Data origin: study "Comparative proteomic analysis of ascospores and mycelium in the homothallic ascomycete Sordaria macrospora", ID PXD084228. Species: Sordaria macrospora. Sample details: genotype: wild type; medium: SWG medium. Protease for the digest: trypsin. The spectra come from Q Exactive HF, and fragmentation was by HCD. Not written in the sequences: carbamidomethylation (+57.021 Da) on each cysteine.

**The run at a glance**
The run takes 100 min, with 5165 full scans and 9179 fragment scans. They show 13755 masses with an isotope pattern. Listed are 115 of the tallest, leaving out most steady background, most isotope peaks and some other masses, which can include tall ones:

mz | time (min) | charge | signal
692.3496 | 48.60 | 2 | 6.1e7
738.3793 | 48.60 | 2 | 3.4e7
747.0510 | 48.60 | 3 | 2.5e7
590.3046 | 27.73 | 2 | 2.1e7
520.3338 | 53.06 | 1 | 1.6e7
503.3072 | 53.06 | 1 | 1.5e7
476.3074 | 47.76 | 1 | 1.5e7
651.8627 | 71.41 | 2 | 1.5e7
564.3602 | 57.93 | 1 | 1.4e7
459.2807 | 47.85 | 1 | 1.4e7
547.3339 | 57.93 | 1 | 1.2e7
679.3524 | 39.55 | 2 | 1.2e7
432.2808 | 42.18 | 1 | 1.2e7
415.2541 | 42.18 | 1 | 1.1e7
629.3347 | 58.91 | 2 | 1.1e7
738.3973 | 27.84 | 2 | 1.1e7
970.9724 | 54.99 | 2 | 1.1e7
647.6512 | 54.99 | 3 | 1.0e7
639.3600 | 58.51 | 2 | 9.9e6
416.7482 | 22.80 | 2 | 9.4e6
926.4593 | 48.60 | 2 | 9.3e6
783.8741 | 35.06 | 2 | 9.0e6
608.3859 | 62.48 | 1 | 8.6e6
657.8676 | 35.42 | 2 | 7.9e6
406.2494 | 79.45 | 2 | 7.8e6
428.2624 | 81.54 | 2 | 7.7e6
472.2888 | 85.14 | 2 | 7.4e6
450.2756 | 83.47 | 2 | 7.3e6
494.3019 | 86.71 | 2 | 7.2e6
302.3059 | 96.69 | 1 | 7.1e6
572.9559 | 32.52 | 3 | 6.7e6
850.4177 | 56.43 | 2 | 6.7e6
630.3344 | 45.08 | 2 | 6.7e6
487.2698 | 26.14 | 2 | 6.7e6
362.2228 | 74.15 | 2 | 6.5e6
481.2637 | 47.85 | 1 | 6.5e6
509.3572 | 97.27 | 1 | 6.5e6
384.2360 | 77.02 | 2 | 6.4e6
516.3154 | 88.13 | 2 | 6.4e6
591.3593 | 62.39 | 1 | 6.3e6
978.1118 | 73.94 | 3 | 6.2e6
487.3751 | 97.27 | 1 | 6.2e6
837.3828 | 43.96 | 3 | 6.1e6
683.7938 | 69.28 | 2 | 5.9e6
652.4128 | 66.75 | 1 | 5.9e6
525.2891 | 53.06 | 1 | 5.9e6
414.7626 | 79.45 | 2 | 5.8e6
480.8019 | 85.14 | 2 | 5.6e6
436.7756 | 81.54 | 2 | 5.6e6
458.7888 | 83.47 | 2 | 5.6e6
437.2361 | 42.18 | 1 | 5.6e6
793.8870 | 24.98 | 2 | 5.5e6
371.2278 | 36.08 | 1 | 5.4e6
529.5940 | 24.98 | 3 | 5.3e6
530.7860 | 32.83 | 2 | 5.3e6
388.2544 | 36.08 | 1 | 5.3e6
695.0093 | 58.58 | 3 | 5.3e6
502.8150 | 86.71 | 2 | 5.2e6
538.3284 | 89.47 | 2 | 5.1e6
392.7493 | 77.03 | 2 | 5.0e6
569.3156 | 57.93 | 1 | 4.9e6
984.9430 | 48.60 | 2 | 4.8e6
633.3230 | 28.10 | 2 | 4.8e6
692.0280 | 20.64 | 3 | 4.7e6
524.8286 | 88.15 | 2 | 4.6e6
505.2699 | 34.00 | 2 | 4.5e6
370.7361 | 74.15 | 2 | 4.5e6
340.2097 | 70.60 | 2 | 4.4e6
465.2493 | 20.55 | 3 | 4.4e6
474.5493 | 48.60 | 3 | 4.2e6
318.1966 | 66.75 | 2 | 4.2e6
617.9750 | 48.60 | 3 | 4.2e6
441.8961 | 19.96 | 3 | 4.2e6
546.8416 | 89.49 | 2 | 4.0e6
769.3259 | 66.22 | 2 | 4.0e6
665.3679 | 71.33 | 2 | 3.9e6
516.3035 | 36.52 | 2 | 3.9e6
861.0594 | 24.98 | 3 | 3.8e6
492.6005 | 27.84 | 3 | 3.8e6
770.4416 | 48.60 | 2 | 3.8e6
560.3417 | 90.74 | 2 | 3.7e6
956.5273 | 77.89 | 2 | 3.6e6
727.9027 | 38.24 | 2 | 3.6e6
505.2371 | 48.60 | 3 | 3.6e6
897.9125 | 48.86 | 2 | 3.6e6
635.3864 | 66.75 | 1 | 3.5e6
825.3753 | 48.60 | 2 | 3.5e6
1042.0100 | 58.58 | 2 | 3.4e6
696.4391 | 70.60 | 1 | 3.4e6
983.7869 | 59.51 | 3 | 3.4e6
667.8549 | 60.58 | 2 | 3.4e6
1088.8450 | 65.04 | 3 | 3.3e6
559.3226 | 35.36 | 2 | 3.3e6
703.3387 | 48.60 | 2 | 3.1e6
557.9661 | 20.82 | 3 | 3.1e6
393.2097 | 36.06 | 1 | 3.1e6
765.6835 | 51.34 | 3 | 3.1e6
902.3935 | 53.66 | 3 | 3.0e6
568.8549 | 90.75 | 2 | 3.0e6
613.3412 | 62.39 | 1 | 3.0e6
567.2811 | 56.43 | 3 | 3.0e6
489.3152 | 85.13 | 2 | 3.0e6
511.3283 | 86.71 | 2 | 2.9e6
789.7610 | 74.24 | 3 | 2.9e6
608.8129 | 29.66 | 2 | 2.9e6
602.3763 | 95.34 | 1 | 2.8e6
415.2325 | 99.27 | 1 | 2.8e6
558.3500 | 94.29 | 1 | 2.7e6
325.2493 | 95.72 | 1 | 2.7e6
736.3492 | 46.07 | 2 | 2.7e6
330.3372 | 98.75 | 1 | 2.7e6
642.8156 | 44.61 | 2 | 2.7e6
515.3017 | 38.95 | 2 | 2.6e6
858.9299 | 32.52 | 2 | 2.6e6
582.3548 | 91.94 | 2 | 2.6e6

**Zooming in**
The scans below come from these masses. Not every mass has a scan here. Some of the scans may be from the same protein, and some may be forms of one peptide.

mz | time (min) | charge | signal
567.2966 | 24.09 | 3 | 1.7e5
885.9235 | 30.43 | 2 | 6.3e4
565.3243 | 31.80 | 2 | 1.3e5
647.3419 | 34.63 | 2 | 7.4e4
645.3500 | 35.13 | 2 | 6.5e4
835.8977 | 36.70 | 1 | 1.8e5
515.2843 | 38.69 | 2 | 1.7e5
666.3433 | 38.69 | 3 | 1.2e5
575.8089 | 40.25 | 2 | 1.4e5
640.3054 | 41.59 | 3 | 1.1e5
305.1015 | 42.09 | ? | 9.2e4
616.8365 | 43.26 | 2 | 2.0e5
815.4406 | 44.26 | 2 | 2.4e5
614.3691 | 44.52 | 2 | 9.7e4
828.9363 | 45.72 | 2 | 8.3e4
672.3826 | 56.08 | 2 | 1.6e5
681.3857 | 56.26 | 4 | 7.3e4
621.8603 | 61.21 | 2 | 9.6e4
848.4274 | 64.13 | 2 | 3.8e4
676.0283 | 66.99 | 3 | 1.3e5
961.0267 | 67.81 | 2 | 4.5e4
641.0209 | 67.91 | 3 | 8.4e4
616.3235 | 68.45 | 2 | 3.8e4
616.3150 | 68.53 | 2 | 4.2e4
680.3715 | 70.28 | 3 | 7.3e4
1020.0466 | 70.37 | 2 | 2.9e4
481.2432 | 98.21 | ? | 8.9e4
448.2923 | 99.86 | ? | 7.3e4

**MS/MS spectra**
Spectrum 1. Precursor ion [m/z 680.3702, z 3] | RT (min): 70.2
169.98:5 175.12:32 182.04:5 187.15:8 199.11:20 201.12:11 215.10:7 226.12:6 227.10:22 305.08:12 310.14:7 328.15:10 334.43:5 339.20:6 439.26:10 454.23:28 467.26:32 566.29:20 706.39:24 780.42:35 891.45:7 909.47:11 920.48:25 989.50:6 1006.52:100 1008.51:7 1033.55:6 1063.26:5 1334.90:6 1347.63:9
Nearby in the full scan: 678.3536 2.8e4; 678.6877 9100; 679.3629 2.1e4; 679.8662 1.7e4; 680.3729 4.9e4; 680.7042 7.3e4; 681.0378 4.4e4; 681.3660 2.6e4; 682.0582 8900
Peak assignments: y1 175.12; int PE-CO 199.11; int VD 215.10; int PQ 226.12; int PE 227.10; int PET-H2O 310.14; int PET 328.15; int GLPA 339.20; a5 439.26; int PAAVD 454.23; b5 467.26; y4 566.29; b8 706.39; y6 780.42; y7-H2O 891.45; y7 909.47; b10 920.48; y8-NH3 989.50; y8 1006.52; b11 1033.55
Assignment: APQGLPAAVDIPETIYLDR (prob. 90%)
From: UBA domain-containing protein (SMACR_07551, A0A8S8ZZB0)

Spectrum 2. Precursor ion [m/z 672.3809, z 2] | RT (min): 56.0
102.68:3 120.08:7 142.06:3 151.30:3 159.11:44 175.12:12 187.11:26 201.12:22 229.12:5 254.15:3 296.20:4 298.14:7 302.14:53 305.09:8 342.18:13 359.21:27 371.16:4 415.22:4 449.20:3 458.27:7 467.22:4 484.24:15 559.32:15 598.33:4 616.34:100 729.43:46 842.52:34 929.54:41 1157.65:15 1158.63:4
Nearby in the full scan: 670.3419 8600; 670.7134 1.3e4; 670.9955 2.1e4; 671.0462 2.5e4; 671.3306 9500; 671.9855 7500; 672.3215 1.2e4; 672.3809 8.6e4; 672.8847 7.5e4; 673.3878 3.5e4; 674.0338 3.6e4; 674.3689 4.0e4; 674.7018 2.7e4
Peak assignments: a2 159.11; y1 175.12; b2 187.11; int LS 201.12; int DL 229.12; b3 302.14; y3-NH3 342.18; y3 359.21; b4 415.22; y4 458.27; b5-H2O 484.24; y5 559.32; y6-H2O 598.33; y6 616.34; y7 729.43; y8 842.52; y9 929.54; y11 1157.65
Assignment: SVDLSLLGTVPSR (prob. 99%)
From: EDC4-like protein pdc1 beta-propeller domain-containing protein (SMACR_04128, A0A8S8ZG54)

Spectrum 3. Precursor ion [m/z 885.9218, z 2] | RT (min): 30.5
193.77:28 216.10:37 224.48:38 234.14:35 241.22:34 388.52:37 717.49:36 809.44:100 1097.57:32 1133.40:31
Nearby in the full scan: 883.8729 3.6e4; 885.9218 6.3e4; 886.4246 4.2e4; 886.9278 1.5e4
Peak assignments: b2 216.10; y2 234.14; y7 809.44
Assignment: NTSGDSLEGTPYTTISK (prob. 60%)
From: UBA domain-containing protein (SMACR_07551, A0A8S8ZZB0), if the peptide is right

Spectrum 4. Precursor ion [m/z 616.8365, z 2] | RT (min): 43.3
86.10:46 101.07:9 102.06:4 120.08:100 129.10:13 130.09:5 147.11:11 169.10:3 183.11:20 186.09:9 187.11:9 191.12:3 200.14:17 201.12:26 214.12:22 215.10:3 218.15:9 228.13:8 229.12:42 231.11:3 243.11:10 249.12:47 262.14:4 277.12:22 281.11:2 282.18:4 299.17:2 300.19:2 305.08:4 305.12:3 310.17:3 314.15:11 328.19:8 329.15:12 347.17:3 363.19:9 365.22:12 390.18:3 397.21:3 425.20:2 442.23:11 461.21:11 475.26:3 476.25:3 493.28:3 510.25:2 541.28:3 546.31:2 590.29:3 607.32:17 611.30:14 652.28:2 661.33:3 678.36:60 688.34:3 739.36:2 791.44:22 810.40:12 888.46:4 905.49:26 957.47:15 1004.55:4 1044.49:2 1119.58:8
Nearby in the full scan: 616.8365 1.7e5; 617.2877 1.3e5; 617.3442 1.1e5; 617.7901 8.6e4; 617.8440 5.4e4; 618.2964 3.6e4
Peak assignments: immonium L/I 86.10; immonium Q 101.07; immonium F 120.08; y1-H2O 129.10; y1-NH3 130.09; y1 147.11; int DV-CO 187.11; y2-H2O 200.14; a2 201.12; int VN 214.12; int DV 215.10; y2 218.15; int NI 228.13; b2 229.12; int NQ 243.11; int NIA 299.17; a3 300.19; b3-H2O 310.17; int ANQ 314.15; b3 328.19; int DVN 329.15; int QFA 347.17; y3 365.22; int NQF 390.18; b4-NH3 425.20; b4 442.23; int ANQF 461.21; y4-H2O 475.26; y4-NH3 476.25; y4 493.28; y5-NH3 590.29; y5 607.32; y6-NH3 661.33; y6 678.36; y7 791.44; y8-NH3 888.46; y8 905.49; y9 1004.55; y10 1119.58
Assignment: LDVNIANQFAK (prob. 99%)
From: EDC4-like protein pdc1 beta-propeller domain-containing protein (SMACR_04128, A0A8S8ZG54)

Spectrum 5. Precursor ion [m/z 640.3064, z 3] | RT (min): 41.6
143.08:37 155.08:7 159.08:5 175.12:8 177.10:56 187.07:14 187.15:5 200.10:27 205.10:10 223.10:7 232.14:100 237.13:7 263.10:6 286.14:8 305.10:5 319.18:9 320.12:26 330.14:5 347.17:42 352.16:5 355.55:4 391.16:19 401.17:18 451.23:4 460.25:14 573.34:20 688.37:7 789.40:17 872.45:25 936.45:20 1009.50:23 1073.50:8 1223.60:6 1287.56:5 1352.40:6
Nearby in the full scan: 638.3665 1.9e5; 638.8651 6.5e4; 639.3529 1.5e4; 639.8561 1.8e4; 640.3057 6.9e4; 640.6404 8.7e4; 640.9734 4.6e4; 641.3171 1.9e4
Peak assignments: none
Assignment: no reliable match

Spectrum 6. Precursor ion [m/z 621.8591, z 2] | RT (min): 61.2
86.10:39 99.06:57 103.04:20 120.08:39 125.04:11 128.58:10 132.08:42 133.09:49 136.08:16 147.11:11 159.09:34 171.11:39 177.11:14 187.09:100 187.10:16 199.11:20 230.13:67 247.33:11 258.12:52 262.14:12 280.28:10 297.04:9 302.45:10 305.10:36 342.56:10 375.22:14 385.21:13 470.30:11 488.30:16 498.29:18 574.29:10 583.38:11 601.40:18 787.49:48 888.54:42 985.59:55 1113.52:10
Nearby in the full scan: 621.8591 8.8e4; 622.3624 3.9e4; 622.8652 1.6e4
Peak assignments: immonium L/I 86.10; y1 147.11; immonium W 159.09; int PT-CO 171.11; int PT 199.11; a2 230.13; b2 258.12; y2 262.14; y3 375.22; int PTSV 385.21; y4-H2O 470.30; y4 488.30; int PTSVL 498.29; y5-H2O 583.38; y5 601.40; y7 787.49; y8 888.54; y9 985.59
Assignment: AWPTSVLLLDK (prob. 99%)
From: EDC4-like protein pdc1 beta-propeller domain-containing protein (SMACR_04128, A0A8S8ZG54)

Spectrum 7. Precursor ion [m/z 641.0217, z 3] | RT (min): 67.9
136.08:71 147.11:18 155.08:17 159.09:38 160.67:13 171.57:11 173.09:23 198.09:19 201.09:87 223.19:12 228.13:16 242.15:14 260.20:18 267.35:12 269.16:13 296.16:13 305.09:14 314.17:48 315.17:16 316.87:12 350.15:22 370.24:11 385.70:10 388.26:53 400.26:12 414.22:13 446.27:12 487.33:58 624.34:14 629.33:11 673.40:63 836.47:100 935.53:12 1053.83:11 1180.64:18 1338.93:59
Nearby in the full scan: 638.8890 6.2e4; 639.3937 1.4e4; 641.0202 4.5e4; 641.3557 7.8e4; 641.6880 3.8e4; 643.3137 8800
Peak assignments: immonium Y 136.08; y1 147.11; immonium W 159.09; a2 173.09; b2 201.09; int VQ 228.13; int QL 242.15; y2 260.20; b3-H2O 296.16; b3 314.17; int GTGV 315.17; int YW 350.15; y3-H2O 370.24; y3 388.26; int WVQ 414.22; y4 487.33; b7-H2O 624.34; y5 673.40; y6 836.47; y7 935.53; y10 1180.64
Assignment: EAIIGTGVSGTVYWVQLK (prob. 99%)
From: EDC4-like protein pdc1 beta-propeller domain-containing protein (SMACR_04128, A0A8S8ZG54)

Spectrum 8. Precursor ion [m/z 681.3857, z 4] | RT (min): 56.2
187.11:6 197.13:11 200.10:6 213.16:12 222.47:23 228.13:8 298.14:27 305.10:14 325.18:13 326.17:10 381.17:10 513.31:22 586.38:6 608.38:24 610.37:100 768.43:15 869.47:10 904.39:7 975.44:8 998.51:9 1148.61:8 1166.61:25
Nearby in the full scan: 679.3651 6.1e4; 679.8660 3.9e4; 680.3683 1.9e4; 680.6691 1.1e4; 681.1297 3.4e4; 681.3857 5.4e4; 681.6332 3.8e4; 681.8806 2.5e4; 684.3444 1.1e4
Peak assignments: int PV 197.13; int QA 200.10; b2 213.16; int VQ 228.13; int PAE 298.14; int PVQ 325.18; y4 513.31; b6 608.38; y5 610.37; y7 768.43; y8 869.47; y9 998.51; y11-H2O 1148.61; y11 1166.61
Assignment: LVAPVQPVEVQQAPVPAETSAPPQIR picked at isotope +1 (prob. 85%)
From: EDC4-like protein pdc1 beta-propeller domain-containing protein (SMACR_04128, A0A8S8ZG54)

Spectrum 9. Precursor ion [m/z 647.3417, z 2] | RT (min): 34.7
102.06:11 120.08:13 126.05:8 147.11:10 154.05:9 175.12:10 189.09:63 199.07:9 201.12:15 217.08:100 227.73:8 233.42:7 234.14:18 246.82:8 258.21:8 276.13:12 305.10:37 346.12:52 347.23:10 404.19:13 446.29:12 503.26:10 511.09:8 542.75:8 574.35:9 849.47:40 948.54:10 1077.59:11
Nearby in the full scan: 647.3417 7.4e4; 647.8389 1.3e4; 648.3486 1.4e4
Peak assignments: immonium E 102.06; immonium F 120.08; y1 147.11; a2 189.09; b2-H2O 199.07; int IS 201.12; b2 217.08; y2 234.14; int FQ 276.13; b3 346.12; y3 347.23; int FQQ 404.19; y4 446.29; int VFQQ 503.26; y5 574.35; y7 849.47; y8 948.54; y9 1077.59
Assignment: SEEVFQQVISK (prob. 99%)
From: EDC4-like protein pdc1 beta-propeller domain-containing protein (SMACR_04128, A0A8S8ZG54)

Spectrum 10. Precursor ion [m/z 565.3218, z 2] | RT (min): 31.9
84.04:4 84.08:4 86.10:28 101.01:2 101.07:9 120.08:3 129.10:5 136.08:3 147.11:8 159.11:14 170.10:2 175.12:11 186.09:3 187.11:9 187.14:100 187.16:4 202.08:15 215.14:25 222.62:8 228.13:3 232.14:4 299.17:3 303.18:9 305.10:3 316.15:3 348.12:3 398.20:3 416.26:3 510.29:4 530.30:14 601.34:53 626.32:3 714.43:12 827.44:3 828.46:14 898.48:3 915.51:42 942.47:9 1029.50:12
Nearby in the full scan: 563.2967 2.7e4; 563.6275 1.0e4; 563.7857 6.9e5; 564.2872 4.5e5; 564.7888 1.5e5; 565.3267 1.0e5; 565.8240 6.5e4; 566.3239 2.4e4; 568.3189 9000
Peak assignments: immonium L/I 86.10; y1 175.12; int AN 186.09; a2 187.14; int SN 202.08; b2 215.14; int NI 228.13; y2 232.14; int NIA 299.17; y3 303.18; b4-H2O 398.20; y4 416.26; y5 530.30; y6 601.34; y7 714.43; y8 828.46; b9 898.48; y9 915.51
Assignment: TLSNIANLAGR (prob. 99%)
From: EDC4-like protein pdc1 beta-propeller domain-containing protein (SMACR_04128, A0A8S8ZG54)

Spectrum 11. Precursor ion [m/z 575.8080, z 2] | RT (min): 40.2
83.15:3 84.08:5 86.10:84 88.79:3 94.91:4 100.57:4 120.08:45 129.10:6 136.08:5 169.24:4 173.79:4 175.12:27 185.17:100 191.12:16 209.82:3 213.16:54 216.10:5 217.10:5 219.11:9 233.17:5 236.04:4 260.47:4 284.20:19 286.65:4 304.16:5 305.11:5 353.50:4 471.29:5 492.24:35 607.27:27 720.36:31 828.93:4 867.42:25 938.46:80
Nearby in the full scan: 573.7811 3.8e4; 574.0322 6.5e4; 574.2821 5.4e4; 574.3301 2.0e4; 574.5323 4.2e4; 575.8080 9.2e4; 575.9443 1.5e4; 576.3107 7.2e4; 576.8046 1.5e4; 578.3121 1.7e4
Peak assignments: immonium L/I 86.10; immonium F 120.08; y1 175.12; a2 185.17; int AF-CO 191.12; b2 213.16; int AF 219.11; b3 284.20; y2 304.16; y4 492.24; y5 607.27; y6 720.36; y7 867.42; y8 938.46
Assignment: LVAFLDSTER (prob. 99%)
From: UBA domain-containing protein (SMACR_07551, A0A8S8ZZB0)

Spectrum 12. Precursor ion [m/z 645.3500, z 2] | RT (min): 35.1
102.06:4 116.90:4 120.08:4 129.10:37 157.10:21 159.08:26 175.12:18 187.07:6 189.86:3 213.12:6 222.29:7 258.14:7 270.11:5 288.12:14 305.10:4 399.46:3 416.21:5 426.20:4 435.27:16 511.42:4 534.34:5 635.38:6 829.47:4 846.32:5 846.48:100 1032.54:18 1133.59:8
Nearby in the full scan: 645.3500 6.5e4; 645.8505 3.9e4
Peak assignments: immonium E 102.06; immonium F 120.08; a2 129.10; b2 157.10; int TG 159.08; y1 175.12; int GE 187.07; b3 258.14; int TGE-H2O 270.11; int TGE 288.12; b5-H2O 426.20; y3 435.27; y4 534.34; y5 635.38; y7-NH3 829.47; y7 846.48; y9 1032.54; y10 1133.59
Assignment: GVTGEPNTVFLR (prob. 99%)
From: UBA domain-containing protein (SMACR_07551, A0A8S8ZZB0)

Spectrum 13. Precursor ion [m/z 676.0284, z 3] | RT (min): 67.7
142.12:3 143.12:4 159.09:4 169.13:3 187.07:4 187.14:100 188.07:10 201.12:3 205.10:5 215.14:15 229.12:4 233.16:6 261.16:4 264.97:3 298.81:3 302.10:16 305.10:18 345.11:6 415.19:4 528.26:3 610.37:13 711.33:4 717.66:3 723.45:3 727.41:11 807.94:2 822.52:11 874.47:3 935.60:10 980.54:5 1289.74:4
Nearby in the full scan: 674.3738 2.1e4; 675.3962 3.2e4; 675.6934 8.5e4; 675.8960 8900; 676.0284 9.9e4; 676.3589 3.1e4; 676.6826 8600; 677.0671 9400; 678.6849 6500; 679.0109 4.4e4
Peak assignments: immonium W 159.09; b2 205.10; b7++ 415.19; b9++ 528.26; y12++ 727.41
Assignment: GFHETAWIINRFAHVAR picked at isotope +1 (prob. 65%)
From: Uncharacterized protein (SMACR_04066, A0A8S8ZYB1), if the peptide is right

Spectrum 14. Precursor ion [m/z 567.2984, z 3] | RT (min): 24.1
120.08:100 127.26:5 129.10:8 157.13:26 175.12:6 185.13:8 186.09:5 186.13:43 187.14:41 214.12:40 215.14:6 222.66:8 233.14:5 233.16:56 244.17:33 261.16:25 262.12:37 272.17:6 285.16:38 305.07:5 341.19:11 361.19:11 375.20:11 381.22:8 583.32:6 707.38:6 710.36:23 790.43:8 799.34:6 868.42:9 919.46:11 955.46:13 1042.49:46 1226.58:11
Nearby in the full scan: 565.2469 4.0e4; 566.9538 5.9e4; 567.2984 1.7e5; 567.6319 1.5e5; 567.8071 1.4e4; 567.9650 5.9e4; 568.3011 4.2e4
Peak assignments: immonium F 120.08; y1-H2O 129.10; int AI-CO 157.13; int AI 185.13; int NV-CO 186.13; int NV 214.12; a2 233.16; y2 244.17; b2 261.16; int FN 262.12; int NVA 285.16; int FNV 361.19; b3 375.20; y3 381.22; y6 710.36; y8 868.42; y9 955.46; y10 1042.49
Assignment: IFNVAISSSASNQHPK (prob. 99%)
From: EDC4-like protein pdc1 beta-propeller domain-containing protein (SMACR_04128, A0A8S8ZG54)

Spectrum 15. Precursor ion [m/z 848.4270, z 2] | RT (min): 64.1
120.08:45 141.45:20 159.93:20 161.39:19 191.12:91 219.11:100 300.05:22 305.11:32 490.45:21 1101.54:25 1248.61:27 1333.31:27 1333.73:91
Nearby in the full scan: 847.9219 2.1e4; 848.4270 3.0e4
Peak assignments: immonium F 120.08; a2 191.12; b2 219.11; y11 1101.54; y12 1248.61
Assignment: AFVEFADAEVADIAAR picked at isotope +1 (prob. 60%)
From: RRM domain-containing protein (SMACR_06245, A0A8S8ZEH5), if the peptide is right

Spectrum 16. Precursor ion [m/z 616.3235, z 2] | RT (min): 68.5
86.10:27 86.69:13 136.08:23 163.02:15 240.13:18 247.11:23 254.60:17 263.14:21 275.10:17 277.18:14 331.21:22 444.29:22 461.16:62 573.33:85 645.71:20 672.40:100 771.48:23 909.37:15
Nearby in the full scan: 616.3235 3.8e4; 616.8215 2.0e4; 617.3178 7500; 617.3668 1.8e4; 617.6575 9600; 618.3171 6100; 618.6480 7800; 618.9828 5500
Peak assignments: immonium L/I 86.10; immonium Y 136.08; a2 247.11; b2 275.10; y3 331.21; y4 444.29; b4 461.16; y5 573.33; y6 672.40; y7 771.48
Assignment: [-17.0265]-QYADVVEIVGR (prob. 99%)
From: LRG1 protein (SMACR_04349, A0A8S8ZY15)

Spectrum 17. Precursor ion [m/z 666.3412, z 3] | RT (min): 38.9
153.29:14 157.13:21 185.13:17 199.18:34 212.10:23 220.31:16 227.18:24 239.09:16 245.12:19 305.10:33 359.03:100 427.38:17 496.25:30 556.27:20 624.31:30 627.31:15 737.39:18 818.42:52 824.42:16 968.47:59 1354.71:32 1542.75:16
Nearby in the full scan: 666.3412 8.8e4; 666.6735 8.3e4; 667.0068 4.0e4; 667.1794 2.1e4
Peak assignments: y2-NH3 245.12; y4 496.25; b6 556.27; y5 624.31; b7 627.31; y6 737.39; y7 824.42; y9 968.47
Assignment: APNTTAALTTSGSSLQSFSR (prob. 90%)
From: UBA domain-containing protein (SMACR_07551, A0A8S8ZZB0)

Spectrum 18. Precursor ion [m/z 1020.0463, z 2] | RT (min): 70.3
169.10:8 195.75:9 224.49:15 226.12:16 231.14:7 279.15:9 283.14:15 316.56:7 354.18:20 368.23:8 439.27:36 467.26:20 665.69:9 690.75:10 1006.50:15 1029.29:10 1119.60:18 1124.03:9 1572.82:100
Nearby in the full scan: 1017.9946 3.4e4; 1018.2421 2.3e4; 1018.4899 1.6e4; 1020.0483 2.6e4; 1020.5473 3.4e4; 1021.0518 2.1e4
Peak assignments: b2 169.10; int PQ 226.12; b3-H2O 279.15; int PQG 283.14; b4 354.18; a5 439.27; b5 467.26; y8 1006.50; y9 1119.60; y14 1572.82
Assignment: APQGLPAAVDIPETIYLDR (prob. 90%)
From: UBA domain-containing protein (SMACR_07551, A0A8S8ZZB0)

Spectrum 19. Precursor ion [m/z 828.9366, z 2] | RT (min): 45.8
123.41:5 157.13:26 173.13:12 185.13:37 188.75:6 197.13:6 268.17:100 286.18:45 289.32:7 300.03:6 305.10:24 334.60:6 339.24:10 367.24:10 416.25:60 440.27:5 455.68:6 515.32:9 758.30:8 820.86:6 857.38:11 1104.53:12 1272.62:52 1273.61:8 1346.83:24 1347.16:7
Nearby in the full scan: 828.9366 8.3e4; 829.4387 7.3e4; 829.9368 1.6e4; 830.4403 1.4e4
Peak assignments: a2 157.13; b2 185.13; int VP 197.13; b3-H2O 268.17; b3 286.18; b4-H2O 367.24; y4 416.25; y5 515.32; y10 1104.53; y12 1272.62
Assignment: ALTVPASDNSWVPTAK (prob. 90%)
From: UBA domain-containing protein (SMACR_07551, A0A8S8ZZB0)

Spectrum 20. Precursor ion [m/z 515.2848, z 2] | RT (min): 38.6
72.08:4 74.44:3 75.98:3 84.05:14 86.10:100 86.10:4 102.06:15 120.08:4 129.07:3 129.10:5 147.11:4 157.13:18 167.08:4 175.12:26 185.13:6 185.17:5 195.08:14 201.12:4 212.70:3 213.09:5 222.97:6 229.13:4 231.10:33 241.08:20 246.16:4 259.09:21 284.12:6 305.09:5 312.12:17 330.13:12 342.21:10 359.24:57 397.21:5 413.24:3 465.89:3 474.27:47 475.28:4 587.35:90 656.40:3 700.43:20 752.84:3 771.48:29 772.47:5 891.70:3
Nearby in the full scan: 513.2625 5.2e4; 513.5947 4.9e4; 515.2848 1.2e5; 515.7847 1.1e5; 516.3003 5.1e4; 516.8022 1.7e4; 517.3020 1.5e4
Peak assignments: immonium E-H2O 84.05; immonium L/I 86.10; a1 102.06; int AI-CO 157.13; y1 175.12; int AI 185.13; y2-NH3 229.13; a2 231.10; b2-H2O 241.08; y2 246.16; b2 259.09; b3-H2O 312.12; b3 330.13; y3 359.24; int AILD 413.24; y4 474.27; y5 587.35; y6 700.43; y7 771.48
Assignment: EEAILDIAR (prob. 99%)
From: EDC4-like protein pdc1 beta-propeller domain-containing protein (SMACR_04128, A0A8S8ZG54)

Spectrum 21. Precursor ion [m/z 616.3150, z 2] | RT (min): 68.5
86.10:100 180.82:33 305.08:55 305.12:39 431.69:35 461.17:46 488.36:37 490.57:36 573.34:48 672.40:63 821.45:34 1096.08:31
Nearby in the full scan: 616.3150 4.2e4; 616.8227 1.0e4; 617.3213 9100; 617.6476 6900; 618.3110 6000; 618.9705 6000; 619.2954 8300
Same precursor as scan 16 and at about the same time. The peaks in common include scan 16's b4, y5 and y6.
Peak assignments: immonium L/I 86.10; b4 461.17; y5 573.34; y6 672.40
Assignment: [-17.0265]-QYADVVEIVGR (prob. 90%)
From: LRG1 protein (SMACR_04349, A0A8S8ZY15)

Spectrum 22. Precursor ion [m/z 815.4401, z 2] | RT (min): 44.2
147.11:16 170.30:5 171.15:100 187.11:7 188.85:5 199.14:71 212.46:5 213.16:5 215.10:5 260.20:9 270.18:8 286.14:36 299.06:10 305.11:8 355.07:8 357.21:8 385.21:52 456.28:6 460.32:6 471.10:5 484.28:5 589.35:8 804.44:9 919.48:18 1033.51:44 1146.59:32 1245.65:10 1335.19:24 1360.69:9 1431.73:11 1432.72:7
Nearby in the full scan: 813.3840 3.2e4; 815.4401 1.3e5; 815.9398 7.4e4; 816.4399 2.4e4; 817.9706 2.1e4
Peak assignments: y1 147.11; a2 171.15; int DV-CO 187.11; b2 199.14; int VL 213.16; int DV 215.10; y2 260.20; b3 270.18; int VAD 286.14; a4 357.21; b4 385.21; a5 456.28; y4 460.32; b5 484.28; y5 589.35; y7 804.44; y8 919.48; y9 1033.51; y10 1146.59; y11 1245.65; y12 1360.69; y13 1431.73
Assignment: VVADVLNDNTETVLK (prob. 99%)
From: EDC4-like protein pdc1 beta-propeller domain-containing protein (SMACR_04128, A0A8S8ZG54)

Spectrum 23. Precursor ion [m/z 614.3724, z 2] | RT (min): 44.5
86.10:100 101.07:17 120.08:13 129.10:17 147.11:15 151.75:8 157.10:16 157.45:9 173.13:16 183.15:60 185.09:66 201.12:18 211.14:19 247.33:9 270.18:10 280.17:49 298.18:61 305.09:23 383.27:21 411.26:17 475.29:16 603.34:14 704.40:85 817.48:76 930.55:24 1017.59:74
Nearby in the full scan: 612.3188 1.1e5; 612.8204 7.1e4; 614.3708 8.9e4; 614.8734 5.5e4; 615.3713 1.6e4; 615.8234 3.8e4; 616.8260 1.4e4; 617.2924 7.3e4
Peak assignments: immonium L/I 86.10; immonium Q 101.07; y1-H2O 129.10; y1 147.11; int PS-CO 157.10; int SL-CO 173.13; a2 183.15; int PS 185.09; int SL 201.12; b2 211.14; a3 270.18; b3-H2O 280.17; b3 298.18; a4 383.27; b4 411.26; y4 475.29; y5 603.34; y6 704.40; y7 817.48; y8 930.55; y9 1017.59
Assignment: LPSLLTQSLQK (prob. 99%)
From: EDC4-like protein pdc1 beta-propeller domain-containing protein (SMACR_04128, A0A8S8ZG54)

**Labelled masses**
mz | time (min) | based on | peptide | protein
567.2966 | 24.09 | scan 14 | IFNVAISSSASNQHPK | EDC4-like protein pdc1 beta-propeller domain-containing protein (A0A8S8ZG54)
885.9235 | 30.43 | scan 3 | NTSGDSLEGTPYTTISK (uncertain) | UBA domain-containing protein (A0A8S8ZZB0), if the peptide is right
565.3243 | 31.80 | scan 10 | TLSNIANLAGR | EDC4-like protein pdc1 beta-propeller domain-containing protein (A0A8S8ZG54)
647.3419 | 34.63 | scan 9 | SEEVFQQVISK | EDC4-like protein pdc1 beta-propeller domain-containing protein (A0A8S8ZG54)
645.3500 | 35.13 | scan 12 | GVTGEPNTVFLR | UBA domain-containing protein (A0A8S8ZZB0)
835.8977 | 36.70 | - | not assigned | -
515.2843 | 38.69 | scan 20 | EEAILDIAR | EDC4-like protein pdc1 beta-propeller domain-containing protein (A0A8S8ZG54)
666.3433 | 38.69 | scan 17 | APNTTAALTTSGSSLQSFSR | UBA domain-containing protein (A0A8S8ZZB0)
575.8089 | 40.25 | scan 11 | LVAFLDSTER | UBA domain-containing protein (A0A8S8ZZB0)
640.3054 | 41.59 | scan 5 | not assigned | -
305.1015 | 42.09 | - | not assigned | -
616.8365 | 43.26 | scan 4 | LDVNIANQFAK | EDC4-like protein pdc1 beta-propeller domain-containing protein (A0A8S8ZG54)
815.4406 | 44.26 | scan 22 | VVADVLNDNTETVLK | EDC4-like protein pdc1 beta-propeller domain-containing protein (A0A8S8ZG54)
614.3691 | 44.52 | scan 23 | LPSLLTQSLQK | EDC4-like protein pdc1 beta-propeller domain-containing protein (A0A8S8ZG54)
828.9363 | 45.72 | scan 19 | ALTVPASDNSWVPTAK | UBA domain-containing protein (A0A8S8ZZB0)
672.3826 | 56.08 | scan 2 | SVDLSLLGTVPSR | EDC4-like protein pdc1 beta-propeller domain-containing protein (A0A8S8ZG54)
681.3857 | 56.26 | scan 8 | LVAPVQPVEVQQAPVPAETSAPPQIR picked at isotope +1 | EDC4-like protein pdc1 beta-propeller domain-containing protein (A0A8S8ZG54)
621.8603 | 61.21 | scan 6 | AWPTSVLLLDK | EDC4-like protein pdc1 beta-propeller domain-containing protein (A0A8S8ZG54)
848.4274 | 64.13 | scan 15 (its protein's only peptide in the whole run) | AFVEFADAEVADIAAR picked at isotope +1 (uncertain) | RRM domain-containing protein (A0A8S8ZEH5), if the peptide is right (rests on one peptide)
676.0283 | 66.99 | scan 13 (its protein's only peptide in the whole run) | GFHETAWIINRFAHVAR picked at isotope +1 (uncertain) | Uncharacterized protein (A0A8S8ZYB1), if the peptide is right (rests on one peptide)
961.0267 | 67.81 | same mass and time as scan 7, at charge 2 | EAIIGTGVSGTVYWVQLK | EDC4-like protein pdc1 beta-propeller domain-containing protein (A0A8S8ZG54)
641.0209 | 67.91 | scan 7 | EAIIGTGVSGTVYWVQLK | EDC4-like protein pdc1 beta-propeller domain-containing protein (A0A8S8ZG54)
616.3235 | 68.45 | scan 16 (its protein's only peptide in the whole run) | [-17.0265]-QYADVVEIVGR | LRG1 protein (A0A8S8ZY15) (rests on one peptide)
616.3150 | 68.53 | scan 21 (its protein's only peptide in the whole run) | [-17.0265]-QYADVVEIVGR | LRG1 protein (A0A8S8ZY15) (rests on one peptide)
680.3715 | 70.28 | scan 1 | APQGLPAAVDIPETIYLDR | UBA domain-containing protein (A0A8S8ZZB0)
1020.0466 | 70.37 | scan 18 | APQGLPAAVDIPETIYLDR | UBA domain-containing protein (A0A8S8ZZB0)
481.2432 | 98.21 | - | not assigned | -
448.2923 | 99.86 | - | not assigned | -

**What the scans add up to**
- Scans 1, 11, 12, 17, 18 and 19: 5 peptides of UBA domain-containing protein (SMACR_07551, A0A8S8ZZB0). These scans cover residues 310-319, 438-456, 605-620, 625-636 and 931-950 of its 955 residues. Scan 3 may belong here too.
- Scans 2, 4, 6, 7, 8, 9, 10, 14, 20, 22 and 23: 11 peptides of EDC4-like protein pdc1 beta-propeller domain-containing protein (SMACR_04128, A0A8S8ZG54). These scans cover residues 263-275, 576-584, 635-668, 832-842, 1032-1057, 1260-1274, 1320-1330, 1353-1363, 1565-1575 and 1666-1676 of its 1694 residues.